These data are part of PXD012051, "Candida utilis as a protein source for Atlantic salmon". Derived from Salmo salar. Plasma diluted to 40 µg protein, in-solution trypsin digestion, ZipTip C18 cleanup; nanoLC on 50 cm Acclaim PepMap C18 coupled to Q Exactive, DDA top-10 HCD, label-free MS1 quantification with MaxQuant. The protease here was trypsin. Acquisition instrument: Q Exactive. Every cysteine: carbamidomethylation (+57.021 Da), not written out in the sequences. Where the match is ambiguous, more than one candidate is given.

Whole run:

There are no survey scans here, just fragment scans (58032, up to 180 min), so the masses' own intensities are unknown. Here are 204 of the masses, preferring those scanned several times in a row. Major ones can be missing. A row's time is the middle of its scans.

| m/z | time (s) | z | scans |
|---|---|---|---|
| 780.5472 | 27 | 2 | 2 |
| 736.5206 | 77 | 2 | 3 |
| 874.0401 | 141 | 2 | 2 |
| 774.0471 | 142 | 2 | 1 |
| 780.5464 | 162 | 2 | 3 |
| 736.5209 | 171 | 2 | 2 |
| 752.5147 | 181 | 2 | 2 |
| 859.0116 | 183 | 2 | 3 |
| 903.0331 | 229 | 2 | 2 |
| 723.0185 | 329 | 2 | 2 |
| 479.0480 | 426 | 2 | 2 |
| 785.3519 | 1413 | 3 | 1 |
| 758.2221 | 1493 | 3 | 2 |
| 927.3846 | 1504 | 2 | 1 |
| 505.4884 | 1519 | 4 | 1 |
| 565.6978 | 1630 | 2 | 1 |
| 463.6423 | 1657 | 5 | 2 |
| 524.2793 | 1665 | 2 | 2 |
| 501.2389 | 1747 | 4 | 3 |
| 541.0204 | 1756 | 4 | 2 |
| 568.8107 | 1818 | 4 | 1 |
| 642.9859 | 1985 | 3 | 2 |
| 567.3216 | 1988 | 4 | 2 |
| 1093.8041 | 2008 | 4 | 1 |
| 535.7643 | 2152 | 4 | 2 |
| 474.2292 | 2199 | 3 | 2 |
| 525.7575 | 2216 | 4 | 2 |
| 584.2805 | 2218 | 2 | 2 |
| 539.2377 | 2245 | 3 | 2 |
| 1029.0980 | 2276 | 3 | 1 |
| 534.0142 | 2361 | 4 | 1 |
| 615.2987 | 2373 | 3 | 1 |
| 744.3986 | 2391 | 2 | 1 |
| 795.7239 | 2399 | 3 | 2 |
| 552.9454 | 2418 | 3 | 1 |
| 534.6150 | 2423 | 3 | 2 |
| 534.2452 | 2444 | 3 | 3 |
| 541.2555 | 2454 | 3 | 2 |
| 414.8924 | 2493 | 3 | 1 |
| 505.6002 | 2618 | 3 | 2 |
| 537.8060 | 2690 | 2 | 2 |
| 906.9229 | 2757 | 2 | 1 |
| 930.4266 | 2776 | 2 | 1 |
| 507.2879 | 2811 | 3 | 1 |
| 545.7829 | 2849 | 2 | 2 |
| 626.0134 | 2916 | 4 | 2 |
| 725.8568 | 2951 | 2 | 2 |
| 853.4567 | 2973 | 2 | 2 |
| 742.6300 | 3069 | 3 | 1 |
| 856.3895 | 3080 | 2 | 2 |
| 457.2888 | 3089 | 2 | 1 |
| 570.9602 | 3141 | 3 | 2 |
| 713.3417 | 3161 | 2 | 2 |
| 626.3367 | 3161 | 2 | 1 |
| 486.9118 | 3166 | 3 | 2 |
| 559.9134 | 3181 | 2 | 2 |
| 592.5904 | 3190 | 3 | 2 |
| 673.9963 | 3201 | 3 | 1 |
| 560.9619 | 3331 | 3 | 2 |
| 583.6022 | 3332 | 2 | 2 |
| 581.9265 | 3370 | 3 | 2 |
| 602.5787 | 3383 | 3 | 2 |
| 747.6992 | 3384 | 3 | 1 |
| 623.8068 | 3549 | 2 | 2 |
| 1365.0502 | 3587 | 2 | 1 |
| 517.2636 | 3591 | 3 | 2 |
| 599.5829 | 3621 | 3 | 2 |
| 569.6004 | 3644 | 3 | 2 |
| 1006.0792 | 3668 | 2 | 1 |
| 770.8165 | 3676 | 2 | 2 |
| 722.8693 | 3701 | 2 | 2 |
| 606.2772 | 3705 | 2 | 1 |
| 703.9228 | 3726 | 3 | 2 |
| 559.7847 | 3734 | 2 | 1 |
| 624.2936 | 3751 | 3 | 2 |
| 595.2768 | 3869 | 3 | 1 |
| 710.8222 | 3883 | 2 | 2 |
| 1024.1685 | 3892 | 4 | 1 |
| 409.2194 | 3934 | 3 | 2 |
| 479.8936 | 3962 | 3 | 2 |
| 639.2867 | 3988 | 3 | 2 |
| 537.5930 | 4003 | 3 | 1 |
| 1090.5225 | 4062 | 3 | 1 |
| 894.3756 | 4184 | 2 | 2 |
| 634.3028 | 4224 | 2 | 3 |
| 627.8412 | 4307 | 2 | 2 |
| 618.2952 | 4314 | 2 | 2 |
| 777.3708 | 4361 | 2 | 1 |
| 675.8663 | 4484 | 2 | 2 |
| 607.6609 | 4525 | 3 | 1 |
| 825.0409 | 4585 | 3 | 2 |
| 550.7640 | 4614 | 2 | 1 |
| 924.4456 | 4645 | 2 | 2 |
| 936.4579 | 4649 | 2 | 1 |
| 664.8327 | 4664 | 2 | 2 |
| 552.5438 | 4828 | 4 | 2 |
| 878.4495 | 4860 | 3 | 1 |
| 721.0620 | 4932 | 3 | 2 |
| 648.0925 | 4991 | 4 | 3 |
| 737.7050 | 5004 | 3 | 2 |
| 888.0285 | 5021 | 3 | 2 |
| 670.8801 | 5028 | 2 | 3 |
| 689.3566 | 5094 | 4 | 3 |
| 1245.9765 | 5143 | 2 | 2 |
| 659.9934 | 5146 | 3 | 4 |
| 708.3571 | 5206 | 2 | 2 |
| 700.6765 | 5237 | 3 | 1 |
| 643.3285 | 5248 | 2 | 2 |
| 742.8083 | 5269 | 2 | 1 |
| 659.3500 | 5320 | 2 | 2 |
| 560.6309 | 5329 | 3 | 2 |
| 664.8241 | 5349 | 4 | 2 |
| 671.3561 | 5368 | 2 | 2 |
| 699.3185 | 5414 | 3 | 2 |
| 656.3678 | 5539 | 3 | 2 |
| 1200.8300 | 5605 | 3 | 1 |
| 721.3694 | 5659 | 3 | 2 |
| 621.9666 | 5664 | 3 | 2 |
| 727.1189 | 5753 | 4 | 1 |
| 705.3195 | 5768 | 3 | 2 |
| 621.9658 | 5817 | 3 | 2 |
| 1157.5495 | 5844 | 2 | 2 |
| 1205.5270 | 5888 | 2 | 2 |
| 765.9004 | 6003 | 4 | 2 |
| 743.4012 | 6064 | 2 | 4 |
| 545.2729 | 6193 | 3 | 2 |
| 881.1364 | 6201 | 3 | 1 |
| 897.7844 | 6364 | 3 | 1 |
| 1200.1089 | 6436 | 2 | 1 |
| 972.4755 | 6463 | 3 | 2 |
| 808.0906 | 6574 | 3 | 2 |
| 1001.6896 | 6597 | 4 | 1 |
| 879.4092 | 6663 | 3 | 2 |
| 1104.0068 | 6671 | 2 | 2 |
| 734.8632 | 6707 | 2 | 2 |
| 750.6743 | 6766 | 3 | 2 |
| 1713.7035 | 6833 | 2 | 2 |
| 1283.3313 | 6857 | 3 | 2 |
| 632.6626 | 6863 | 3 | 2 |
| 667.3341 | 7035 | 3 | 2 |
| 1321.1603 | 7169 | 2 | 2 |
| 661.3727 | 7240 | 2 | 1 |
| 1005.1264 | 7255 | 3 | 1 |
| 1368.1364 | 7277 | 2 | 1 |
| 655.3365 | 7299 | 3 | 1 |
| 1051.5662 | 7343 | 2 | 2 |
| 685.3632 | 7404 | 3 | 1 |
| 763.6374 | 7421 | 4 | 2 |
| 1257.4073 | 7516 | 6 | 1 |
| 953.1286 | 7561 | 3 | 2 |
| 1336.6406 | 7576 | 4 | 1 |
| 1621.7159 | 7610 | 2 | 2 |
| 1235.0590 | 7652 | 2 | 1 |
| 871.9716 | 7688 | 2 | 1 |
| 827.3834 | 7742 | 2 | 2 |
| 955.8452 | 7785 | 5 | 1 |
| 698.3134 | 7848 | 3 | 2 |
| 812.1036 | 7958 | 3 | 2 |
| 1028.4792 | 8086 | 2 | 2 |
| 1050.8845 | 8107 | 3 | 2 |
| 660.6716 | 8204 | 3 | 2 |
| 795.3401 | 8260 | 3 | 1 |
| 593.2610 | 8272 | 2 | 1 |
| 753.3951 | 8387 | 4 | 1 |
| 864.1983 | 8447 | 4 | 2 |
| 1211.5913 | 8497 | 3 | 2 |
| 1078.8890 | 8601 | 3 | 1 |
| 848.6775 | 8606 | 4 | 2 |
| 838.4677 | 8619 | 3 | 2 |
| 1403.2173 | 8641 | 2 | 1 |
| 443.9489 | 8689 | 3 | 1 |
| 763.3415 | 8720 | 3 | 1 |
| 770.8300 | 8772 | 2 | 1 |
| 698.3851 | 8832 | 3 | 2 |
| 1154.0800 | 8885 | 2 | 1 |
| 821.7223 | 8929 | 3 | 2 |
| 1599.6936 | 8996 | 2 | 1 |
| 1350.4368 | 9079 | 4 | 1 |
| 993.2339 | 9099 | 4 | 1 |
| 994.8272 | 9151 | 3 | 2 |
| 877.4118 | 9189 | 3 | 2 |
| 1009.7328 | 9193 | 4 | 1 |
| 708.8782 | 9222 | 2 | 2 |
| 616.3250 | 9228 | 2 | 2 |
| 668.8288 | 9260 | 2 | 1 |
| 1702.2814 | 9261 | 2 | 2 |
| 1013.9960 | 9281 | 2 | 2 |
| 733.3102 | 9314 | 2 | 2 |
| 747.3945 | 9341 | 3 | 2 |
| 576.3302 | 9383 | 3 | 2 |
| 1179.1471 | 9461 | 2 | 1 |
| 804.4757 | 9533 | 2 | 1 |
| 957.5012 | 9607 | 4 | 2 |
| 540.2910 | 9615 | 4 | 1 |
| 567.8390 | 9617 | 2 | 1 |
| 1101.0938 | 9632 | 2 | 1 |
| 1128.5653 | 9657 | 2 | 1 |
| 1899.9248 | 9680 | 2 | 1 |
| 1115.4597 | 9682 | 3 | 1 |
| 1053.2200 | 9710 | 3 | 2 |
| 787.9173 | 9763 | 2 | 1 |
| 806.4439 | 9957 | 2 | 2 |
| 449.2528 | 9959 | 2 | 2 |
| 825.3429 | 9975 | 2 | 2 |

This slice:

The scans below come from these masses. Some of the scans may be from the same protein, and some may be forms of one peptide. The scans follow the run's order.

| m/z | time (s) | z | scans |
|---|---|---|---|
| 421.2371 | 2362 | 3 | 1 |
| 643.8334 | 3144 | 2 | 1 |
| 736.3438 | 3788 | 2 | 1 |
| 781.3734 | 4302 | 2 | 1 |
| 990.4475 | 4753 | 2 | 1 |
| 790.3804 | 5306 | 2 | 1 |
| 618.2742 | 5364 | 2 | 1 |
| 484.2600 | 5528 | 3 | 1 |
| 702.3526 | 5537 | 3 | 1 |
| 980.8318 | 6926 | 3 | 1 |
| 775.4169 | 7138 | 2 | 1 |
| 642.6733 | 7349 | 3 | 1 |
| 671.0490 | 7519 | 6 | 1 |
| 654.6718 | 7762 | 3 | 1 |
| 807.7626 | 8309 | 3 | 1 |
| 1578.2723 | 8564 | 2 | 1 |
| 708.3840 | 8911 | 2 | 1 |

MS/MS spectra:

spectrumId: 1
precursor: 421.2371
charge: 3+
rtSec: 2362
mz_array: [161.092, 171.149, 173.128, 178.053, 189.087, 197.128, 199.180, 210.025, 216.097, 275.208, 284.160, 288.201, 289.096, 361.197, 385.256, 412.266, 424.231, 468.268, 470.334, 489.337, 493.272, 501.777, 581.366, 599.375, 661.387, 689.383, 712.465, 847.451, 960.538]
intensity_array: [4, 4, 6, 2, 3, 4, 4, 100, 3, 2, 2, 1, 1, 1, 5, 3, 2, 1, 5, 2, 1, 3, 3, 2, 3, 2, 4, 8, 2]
Likeliest peptide: TSILGEGDTIKK
Assignment confidence: 99%
Competing matches: none in contention
From: Apolipoprotein F (APOF, B5X1J5)
Peak identities: 161.092 a2 | 189.087 b2 | 275.208 y2 | 284.160 b3-18 | 424.231 y8^2 | 489.337 y4 | 661.387 y6 | 847.451 y8 | 960.538 y9

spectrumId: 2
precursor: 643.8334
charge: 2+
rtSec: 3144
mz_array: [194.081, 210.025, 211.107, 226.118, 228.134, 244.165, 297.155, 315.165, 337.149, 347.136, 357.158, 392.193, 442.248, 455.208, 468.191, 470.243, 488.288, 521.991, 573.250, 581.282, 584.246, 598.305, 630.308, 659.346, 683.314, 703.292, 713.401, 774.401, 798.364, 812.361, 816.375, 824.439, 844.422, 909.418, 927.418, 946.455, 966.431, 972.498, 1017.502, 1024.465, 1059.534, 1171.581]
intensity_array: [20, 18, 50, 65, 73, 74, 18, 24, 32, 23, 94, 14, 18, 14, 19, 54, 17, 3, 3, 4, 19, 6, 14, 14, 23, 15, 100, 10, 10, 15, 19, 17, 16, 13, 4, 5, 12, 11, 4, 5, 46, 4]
Likeliest peptide: VQSMQPQMLPK
Assignment confidence: 99%
Competing matches: none in contention
From: Transferrin receptor protein 1 (tfr1a, A0A1S3QWQ7)
Peak identities: 211.107 b2-17 | 226.118 int. QP | 228.134 b2 | 244.165 y2 | 297.155 b3-18 | 315.165 b3 | 347.136 int. QSM | 357.158 int. MQP | 470.243 int. PQML | 488.288 y4 | 713.401 y6 | 824.439 y7-17 | 972.498 y8 | 1059.534 y9

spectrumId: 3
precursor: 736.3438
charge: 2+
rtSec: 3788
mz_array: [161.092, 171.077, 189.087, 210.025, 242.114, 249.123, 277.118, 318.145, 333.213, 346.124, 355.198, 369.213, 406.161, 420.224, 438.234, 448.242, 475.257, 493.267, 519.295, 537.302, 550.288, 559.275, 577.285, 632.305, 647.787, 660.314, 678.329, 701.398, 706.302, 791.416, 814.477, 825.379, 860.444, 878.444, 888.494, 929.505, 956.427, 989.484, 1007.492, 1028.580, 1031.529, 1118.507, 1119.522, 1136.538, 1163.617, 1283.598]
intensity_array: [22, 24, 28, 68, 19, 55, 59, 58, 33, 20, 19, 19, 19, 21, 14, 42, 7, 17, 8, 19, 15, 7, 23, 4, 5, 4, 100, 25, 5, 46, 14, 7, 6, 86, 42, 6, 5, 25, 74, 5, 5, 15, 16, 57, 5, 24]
Likeliest peptide: STFEESITEDSVK
Assignment confidence: 99%
Competing matches: none in contention
From: Transferrin receptor protein 1 (tfr1a, A0A1S3QWQ7)
Peak identities: 161.092 a2 | 171.077 b2-18 | 189.087 b2 | 249.123 int. TF | 277.118 int. FE | 318.145 b3-18 | 333.213 y3 | 346.124 int. EES | 406.161 int. FEE | 448.242 y4 | 559.275 y5-18 | 577.285 y5 | 660.314 y6-18 | 678.329 y6 | 791.416 y7 | 860.444 y8-18 | 878.444 y8 | 989.484 y9-18 | 1007.492 y9 | 1118.507 y10-18 | 1119.522 y10-17 | 1136.538 y10 | 1283.598 y11

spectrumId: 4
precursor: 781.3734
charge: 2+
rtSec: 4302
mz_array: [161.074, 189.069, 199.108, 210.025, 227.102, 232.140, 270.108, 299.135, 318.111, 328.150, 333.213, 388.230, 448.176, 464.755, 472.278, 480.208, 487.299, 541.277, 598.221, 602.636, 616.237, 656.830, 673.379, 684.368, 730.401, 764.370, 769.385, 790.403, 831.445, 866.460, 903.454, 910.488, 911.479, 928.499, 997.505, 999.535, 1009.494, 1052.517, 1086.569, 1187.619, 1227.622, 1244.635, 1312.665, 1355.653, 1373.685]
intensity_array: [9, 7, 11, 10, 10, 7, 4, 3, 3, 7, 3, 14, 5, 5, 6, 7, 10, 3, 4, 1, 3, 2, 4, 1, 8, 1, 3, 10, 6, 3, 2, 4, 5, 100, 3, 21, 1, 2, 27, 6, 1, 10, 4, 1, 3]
Likeliest peptide: GMEGTSAPTGWVGVGR
Assignment confidence: 99%
Competing matches: none in contention
From: Transferrin receptor protein 1 (tfr1a, A0A1S3QWQ7)
Peak identities: 161.074 a2 | 189.069 b2 | 199.108 int. PT | 232.140 y2 | 318.111 b3 | 388.230 y4 | 464.755 y9^2 | 487.299 y5 | 541.277 int. PTGWV | 616.237 b7-18 | 673.379 y6 | 730.401 y7 | 831.445 y8 | 910.488 y9-18 | 911.479 y9-17 | 928.499 y9 | 999.535 y10 | 1086.569 y11 | 1187.619 y12 | 1227.622 y13-17 | 1244.635 y13 | 1373.685 y14

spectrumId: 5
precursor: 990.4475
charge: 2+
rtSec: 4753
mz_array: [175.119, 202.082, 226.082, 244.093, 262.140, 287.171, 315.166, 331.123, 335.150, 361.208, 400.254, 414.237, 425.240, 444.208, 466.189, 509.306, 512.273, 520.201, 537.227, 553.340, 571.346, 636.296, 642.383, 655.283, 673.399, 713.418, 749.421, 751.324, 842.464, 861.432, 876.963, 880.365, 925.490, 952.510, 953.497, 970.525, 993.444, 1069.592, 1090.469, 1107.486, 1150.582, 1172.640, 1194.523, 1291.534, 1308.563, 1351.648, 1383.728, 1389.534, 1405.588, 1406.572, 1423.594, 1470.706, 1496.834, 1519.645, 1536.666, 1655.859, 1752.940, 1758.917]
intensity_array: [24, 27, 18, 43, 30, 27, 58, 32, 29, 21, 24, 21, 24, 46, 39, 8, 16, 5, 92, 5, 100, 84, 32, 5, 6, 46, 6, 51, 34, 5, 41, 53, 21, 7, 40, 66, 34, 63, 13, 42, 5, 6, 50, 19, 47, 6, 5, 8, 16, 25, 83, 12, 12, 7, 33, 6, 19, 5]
Likeliest peptide: LSNEIDNSNLEDVAMCR
Assignment confidence: 99%
Competing matches: none in contention
From: Transferrin receptor protein 1 (tfr1a, A0A1S3QWQ7)
Peak identities: 175.119 y1 | 202.082 int. SN | 226.082 int. NE-18 | 244.093 int. NE | 287.171 a3 | 315.166 b3 | 331.123 int. SNE | 335.150 y2 | 444.208 b4 | 466.189 y3 | 520.201 y4-17 | 537.227 y4 | 636.296 y5 | 751.324 y6 | 880.365 y7 | 993.444 y8 | 1090.469 y9-17 | 1107.486 y9 | 1194.523 y10 | 1291.534 y11-17 | 1308.563 y11 | 1405.588 y12-18 | 1406.572 y12-17 | 1423.594 y12 | 1519.645 y13-17 | 1536.666 y13

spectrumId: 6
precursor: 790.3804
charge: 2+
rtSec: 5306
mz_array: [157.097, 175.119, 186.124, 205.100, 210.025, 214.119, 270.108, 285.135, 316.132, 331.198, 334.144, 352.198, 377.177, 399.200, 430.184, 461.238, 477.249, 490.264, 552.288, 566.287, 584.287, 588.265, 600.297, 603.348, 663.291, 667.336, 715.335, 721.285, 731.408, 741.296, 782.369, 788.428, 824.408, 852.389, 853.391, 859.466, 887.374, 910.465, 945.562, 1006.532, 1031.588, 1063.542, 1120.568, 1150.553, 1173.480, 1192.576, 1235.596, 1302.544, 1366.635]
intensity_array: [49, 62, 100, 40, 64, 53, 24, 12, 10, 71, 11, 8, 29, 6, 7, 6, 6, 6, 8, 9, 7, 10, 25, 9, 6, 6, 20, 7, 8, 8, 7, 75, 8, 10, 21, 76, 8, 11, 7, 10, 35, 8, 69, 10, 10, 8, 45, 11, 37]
Likeliest peptide: NVMN[+0.9840]GGFAGGALISDR
Assignment confidence: 99%
Competing matches: none in contention
From: Haptoglobin-like (LOC106598822, A0A1S3R0A6)
Peak identities: 175.119 y1 | 186.124 a2 | 214.119 b2 | 377.177 y3 | 490.264 y4 | 552.288 y12-17^2 | 603.348 y5 | 721.285 b7 | 731.408 y7 | 788.428 y8 | 859.466 y9 | 1006.532 y10 | 1063.542 y11 | 1120.568 y12 | 1235.596 y13 | 1366.635 y14

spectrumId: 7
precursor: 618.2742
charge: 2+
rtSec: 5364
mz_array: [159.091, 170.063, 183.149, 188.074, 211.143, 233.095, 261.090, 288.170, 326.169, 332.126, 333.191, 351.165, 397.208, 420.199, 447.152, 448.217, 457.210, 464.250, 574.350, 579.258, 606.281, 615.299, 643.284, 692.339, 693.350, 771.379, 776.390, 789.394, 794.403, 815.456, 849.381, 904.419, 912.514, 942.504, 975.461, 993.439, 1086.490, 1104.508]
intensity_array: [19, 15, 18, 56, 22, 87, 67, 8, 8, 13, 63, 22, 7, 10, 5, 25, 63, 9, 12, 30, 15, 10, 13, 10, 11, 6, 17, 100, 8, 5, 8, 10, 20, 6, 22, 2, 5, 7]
Likeliest peptide: MEADPLMDWK
Assignment confidence: 99%
Competing matches: none in contention
From: Transferrin receptor protein 1 (tfr1a, A0A1S3QWQ7)
Peak identities: 159.091 immonium W | 183.149 int. PL-28 | 211.143 int. PL | 233.095 a2 | 261.090 b2 | 326.169 int. DPL | 332.126 b3 | 333.191 y2 | 397.208 int. ADPL | 447.152 b4 | 448.217 y3 | 457.210 int. DPLM | 579.258 y4 | 692.339 y5 | 771.379 y6-18 | 789.394 y6 | 904.419 y7 | 975.461 y8 | 1086.490 y9-18 | 1104.508 y9

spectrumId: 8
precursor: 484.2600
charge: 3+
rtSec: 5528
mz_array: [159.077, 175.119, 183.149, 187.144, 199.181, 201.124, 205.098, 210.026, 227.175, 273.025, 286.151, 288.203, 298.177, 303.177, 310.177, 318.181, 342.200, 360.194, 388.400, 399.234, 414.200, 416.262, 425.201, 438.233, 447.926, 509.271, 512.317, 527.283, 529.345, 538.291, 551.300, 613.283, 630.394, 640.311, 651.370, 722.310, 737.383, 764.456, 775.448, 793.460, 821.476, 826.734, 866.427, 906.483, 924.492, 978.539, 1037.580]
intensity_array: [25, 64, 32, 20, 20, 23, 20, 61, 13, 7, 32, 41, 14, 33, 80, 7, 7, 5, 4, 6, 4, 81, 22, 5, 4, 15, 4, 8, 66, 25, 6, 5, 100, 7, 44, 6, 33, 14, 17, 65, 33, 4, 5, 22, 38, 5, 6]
Likeliest peptide: ASASPLMYTLIQR
Assignment confidence: 99%
Competing matches: none in contention
From: Transferrin receptor protein 1 (tfr1a, A0A1S3QWQ7)
Peak identities: 159.077 b2 | 175.119 y1 | 199.181 int. LI-28 | 227.175 int. LI | 286.151 y2-17 | 298.177 int. SPL | 303.177 y2 | 399.234 y3-17 | 414.200 b5 | 416.262 y3 | 509.271 b6-18 | 512.317 y4-17 | 527.283 b6 | 529.345 y4 | 630.394 y5 | 640.311 b7-18 | 775.448 y6-18 | 793.460 y6 | 906.483 y7-18 | 924.492 y7 | 1037.580 y8

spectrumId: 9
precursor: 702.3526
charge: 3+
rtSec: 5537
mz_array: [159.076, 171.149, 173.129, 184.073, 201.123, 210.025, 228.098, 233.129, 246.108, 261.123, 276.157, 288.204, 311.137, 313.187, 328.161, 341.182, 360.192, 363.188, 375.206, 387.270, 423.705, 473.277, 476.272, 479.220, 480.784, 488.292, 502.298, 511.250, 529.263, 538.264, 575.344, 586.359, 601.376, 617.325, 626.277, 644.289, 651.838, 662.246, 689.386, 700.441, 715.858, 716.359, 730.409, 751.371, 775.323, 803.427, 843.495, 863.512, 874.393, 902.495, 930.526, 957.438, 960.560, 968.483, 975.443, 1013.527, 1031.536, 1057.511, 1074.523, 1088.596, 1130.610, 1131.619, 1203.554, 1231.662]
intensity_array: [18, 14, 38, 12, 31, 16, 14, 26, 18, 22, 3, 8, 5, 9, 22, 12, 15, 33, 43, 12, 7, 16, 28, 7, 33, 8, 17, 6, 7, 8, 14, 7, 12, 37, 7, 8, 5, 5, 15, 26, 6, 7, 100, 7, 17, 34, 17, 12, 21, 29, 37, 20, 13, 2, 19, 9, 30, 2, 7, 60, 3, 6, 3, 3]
Likeliest peptide: LGDDKDMVTVEVNNVLSEK
Assignment confidence: 99%
Competing matches: none in contention
From: Transferrin receptor protein 1 (tfr1a, A0A1S3QWQ7)
Peak identities: 276.157 y2 | 328.161 int. VNN | 363.188 y3 | 476.272 y4 | 479.220 b9-18^2 | 511.250 b5-18 | 529.263 b5 | 575.344 y5 | 626.277 b6-18 | 644.289 b6 | 689.386 y6 | 775.323 b7 | 803.427 y7 | 874.393 b8 | 902.495 y8 | 957.438 b9-18 | 975.443 b9 | 1013.527 y9-18 | 1031.536 y9 | 1074.523 b10 | 1130.610 y10 | 1203.554 b11 | 1231.662 y11

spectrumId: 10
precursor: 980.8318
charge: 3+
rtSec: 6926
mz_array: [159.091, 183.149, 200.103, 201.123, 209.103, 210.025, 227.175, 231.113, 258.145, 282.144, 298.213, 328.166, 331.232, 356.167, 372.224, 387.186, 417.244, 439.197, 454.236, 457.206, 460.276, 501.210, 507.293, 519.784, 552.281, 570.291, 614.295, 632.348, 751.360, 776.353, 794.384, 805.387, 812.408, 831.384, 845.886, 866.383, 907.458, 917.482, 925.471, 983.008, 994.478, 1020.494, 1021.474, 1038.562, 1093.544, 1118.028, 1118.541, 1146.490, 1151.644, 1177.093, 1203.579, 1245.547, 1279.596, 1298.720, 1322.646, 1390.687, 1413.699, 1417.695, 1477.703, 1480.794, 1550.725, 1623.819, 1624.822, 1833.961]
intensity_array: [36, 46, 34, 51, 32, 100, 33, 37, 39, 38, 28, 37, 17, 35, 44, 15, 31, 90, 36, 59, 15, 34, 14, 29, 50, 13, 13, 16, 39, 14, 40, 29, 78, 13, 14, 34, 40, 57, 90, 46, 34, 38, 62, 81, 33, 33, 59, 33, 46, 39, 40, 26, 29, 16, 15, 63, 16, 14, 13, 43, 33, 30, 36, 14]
Likeliest peptide: EPFTLSEAVMPIPLPERGEDLAEAAQK with an M+2 precursor
Assignment confidence: 60%
Competing matches: other (40%)
From: a variant or close relative of Haptoglobin-like (LOC106598822, A0A1S3R0A6), if the peptide is right
Peak identities: 258.145 y2-17 | 417.244 y4 | 457.206 b4-18 | 570.291 b5-18 | 812.408 y15^2 | 917.482 y17^2 | 983.008 b18^2 | 1413.699 y13 | 1623.819 y15 | 1624.822 y15 iso1 | 1833.961 y17

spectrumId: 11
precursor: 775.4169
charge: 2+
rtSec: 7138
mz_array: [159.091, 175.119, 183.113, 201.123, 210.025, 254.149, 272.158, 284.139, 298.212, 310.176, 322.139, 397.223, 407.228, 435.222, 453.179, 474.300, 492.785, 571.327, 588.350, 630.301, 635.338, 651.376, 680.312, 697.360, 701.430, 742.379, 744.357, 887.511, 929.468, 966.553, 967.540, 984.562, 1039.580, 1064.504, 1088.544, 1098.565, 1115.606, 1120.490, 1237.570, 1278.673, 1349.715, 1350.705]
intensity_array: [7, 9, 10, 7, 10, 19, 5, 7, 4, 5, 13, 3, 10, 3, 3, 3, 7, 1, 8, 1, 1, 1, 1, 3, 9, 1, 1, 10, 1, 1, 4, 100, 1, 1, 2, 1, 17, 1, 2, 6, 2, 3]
Likeliest peptide: LSAYMPWINSVLR
Assignment confidence: 99%
Competing matches: none in contention
From: Haptoglobin-like (LOC106598822, A0A1S3R0A6)
Peak identities: 159.091 immonium W | 175.119 y1 | 183.113 b2-18 | 201.123 b2 | 254.149 b3-18 | 272.158 b3 | 284.139 int. PW | 322.139 int. SAY | 397.223 int. PWI | 407.228 a4 | 435.222 b4 | 453.179 int. SAYM | 474.300 y4 | 492.785 y8^2 | 571.327 y5-17 | 588.350 y5 | 701.430 y6 | 887.511 y7 | 966.553 y8-18 | 967.540 y8-17 | 984.562 y8 | 1098.565 y9-17 | 1115.606 y9 | 1278.673 y10 | 1349.715 y11

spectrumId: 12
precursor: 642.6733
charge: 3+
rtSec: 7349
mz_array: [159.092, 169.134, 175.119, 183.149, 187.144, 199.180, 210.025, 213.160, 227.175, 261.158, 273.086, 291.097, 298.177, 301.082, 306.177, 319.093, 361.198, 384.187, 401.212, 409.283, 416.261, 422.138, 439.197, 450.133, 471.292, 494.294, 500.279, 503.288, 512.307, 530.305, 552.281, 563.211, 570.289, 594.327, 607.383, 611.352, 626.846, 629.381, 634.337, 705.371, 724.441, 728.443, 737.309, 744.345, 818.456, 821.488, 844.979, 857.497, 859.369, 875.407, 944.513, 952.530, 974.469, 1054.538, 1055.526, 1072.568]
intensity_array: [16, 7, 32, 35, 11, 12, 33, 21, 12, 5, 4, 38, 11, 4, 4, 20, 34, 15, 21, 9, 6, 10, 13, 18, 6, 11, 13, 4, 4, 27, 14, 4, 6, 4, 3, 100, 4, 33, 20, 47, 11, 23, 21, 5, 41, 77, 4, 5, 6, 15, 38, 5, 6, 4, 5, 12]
Likeliest peptide: EPFTLSEAVMPIPLPER
Assignment confidence: 90%
Competing matches: none in contention
From: Haptoglobin-like (LOC106598822, A0A1S3R0A6)
Peak identities: 175.119 y1 | 306.177 y5^2 | 384.187 y3-17 | 401.212 y3 | 570.289 b5-18 | 594.327 y5-17 | 611.352 y5 | 724.441 y6 | 821.488 y7 | 875.407 b8 | 952.530 y8 | 974.469 b9
Probably mixed in: LVLTITTLQSEVVNLQR, 3+, precursor 643.05. Ions: 213.160 b2 | 416.261 y3 | 530.305 y4 | 728.443 y6 | 944.513 y8 | 1072.568 y9

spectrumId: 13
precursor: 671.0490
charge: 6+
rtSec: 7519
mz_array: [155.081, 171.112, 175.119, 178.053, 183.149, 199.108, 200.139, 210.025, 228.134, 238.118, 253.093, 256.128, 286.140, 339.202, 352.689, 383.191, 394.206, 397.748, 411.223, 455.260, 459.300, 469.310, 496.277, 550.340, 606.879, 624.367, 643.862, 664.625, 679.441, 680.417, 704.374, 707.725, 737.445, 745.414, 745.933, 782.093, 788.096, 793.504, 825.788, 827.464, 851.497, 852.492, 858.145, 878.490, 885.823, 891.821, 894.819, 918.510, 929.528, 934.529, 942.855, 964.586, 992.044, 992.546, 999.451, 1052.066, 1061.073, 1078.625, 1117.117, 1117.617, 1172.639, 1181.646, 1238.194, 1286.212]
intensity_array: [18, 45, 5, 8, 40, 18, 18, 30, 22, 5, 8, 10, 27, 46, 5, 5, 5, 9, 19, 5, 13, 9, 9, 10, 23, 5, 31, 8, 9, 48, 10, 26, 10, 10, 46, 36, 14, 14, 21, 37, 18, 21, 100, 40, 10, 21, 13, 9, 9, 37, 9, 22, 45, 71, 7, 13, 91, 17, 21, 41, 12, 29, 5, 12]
Likeliest peptide: EAPVVELDLTVRN[+0.9840]GVMIRAGEPLILPALVTGKPPPDIK with an M+2 precursor
Assignment confidence: 20%
Competing matches: EAPVVELDLTVRNGVMIRAGEPLILPALVTGKPPPDIK with an M+3 precursor (5%); other (75%)
From: Titin isoform X1 (ttn.2, A0A1S3PNJ9), if the peptide is right
Peak identities (best match): 397.748 y7^2 | 496.277 b5 | 851.497 y8 | 934.529 y9-18

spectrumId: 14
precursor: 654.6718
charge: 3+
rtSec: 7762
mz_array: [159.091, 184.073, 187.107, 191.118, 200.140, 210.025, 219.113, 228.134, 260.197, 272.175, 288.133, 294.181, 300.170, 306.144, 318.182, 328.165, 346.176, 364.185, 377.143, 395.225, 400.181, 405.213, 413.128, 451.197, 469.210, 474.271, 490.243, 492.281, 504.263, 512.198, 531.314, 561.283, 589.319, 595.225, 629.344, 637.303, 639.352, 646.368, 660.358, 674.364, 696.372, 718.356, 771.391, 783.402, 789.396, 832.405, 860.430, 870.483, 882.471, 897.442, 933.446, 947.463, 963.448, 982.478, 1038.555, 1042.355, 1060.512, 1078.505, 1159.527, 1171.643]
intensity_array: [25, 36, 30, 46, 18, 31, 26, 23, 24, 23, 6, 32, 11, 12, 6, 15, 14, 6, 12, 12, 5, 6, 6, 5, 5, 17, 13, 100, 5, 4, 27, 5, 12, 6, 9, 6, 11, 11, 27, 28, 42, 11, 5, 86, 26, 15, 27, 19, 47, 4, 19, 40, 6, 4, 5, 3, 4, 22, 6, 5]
Likeliest peptide: AFSYINLDGVVSGFPTFK
Assignment confidence: 99%
Competing matches: none in contention
From: Transferrin receptor protein 1 (tfr1a, A0A1S3QWQ7)
Peak identities: 187.107 int. VS | 191.118 a2 | 200.140 int. IN-28 | 219.113 b2 | 228.134 int. IN | 288.133 b3-18 | 294.181 y2 | 306.144 b3 | 328.165 int. FPT-18 | 346.176 int. FPT | 364.185 int. SYI | 395.225 y3 | 400.181 int. NLDG | 451.197 b4-18 | 469.210 b4 | 474.271 y4-18 | 492.281 y4 | 639.352 y5 | 696.372 y6 | 783.402 y7 | 882.471 y8 | 963.448 b9-18 | 1038.555 y10

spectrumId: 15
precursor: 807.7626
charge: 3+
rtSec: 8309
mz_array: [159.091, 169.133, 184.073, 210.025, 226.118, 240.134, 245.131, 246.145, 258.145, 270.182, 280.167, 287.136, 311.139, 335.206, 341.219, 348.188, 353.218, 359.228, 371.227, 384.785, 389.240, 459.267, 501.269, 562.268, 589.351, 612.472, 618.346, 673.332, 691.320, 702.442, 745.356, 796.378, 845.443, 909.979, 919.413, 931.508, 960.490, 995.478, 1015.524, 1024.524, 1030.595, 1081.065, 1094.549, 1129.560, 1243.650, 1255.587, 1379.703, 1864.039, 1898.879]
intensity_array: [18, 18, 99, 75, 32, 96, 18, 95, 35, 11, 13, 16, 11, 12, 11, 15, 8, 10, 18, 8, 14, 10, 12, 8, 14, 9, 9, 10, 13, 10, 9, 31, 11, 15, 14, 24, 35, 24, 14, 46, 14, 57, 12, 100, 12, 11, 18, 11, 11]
Likeliest peptide: not identified

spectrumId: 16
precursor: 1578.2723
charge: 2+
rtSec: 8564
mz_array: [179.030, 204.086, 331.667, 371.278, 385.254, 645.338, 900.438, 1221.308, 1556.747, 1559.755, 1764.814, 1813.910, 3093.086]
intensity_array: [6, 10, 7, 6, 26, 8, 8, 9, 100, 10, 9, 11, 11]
Likeliest peptide: EVNTLSDFGTLYSAVPGSNWEAAVMEPLR with an M+2 precursor
Assignment confidence: 60%
Competing matches: other (40%)
From: Transferrin receptor protein 1 (tfr1a, A0A1S3QWQ7), if the peptide is right
Peak identities: 385.254 y3 | 645.338 y5 | 1556.747 y14 | 1813.910 y17

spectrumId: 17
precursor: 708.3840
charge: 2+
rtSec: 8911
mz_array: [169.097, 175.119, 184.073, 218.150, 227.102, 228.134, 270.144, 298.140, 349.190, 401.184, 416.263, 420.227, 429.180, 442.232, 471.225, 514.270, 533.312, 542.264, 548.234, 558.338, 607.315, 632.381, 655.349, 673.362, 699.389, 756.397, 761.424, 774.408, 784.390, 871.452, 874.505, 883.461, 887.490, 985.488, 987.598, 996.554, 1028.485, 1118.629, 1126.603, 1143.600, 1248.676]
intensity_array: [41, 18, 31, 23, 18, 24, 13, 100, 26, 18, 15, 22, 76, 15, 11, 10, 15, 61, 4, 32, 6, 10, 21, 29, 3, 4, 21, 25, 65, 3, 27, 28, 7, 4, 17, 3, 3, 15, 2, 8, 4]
Likeliest peptide: unidentified

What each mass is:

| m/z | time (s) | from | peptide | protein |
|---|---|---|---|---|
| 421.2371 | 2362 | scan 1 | TSILGEGDTIKK | APOF |
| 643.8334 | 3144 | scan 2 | VQSMQPQMLPK | tfr1a |
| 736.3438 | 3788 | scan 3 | STFEESITEDSVK | tfr1a |
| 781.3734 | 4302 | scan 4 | GMEGTSAPTGWVGVGR | tfr1a |
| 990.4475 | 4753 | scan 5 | LSNEIDNSNLEDVAMCR | tfr1a |
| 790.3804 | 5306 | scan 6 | NVMN[+0.9840]GGFAGGALISDR | Haptoglobin-like (A0A1S3R0A6) |
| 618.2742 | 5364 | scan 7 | MEADPLMDWK | tfr1a |
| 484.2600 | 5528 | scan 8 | ASASPLMYTLIQR | tfr1a |
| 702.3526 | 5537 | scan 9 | LGDDKDMVTVEVNNVLSEK | tfr1a |
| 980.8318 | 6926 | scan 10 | EPFTLSEAVMPIPLPERGEDLAEAAQK with an M+2 precursor (uncertain) | a variant or close relative of Haptoglobin-like (A0A1S3R0A6), if the peptide is right |
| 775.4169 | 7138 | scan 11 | LSAYMPWINSVLR | Haptoglobin-like (A0A1S3R0A6) |
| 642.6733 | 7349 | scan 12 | EPFTLSEAVMPIPLPER | Haptoglobin-like (A0A1S3R0A6) |
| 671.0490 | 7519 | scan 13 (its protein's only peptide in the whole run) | EAPVVELDLTVRN[+0.9840]GVMIRAGEPLILPALVTGKPPPDIK with an M+2 precursor (only a guess) | ttn.2, if the peptide is right (rests on one peptide) |
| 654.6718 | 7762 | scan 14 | AFSYINLDGVVSGFPTFK | tfr1a |
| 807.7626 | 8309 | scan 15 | unassigned | - |
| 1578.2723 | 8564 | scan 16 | EVNTLSDFGTLYSAVPGSNWEAAVMEPLR with an M+2 precursor (uncertain) | tfr1a, if the peptide is right |
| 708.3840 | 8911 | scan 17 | unassigned | - |

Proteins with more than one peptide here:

- Scans 2, 3, 4, 5, 7, 8, 9 and 14: 8 peptides of Transferrin receptor protein 1 (tfr1a, A0A1S3QWQ7). These scans cover residues 111-133, 348-382, 476-506, 636-646 and 667-683 of its 771 residues. Scan 16 may belong here too.
- Scans 6, 11 and 12: 3 peptides of Haptoglobin-like (LOC106598822, A0A1S3R0A6). These scans cover residues 66-81, 153-169 and 282-294 of its 316 residues. Scan 10 may belong here too.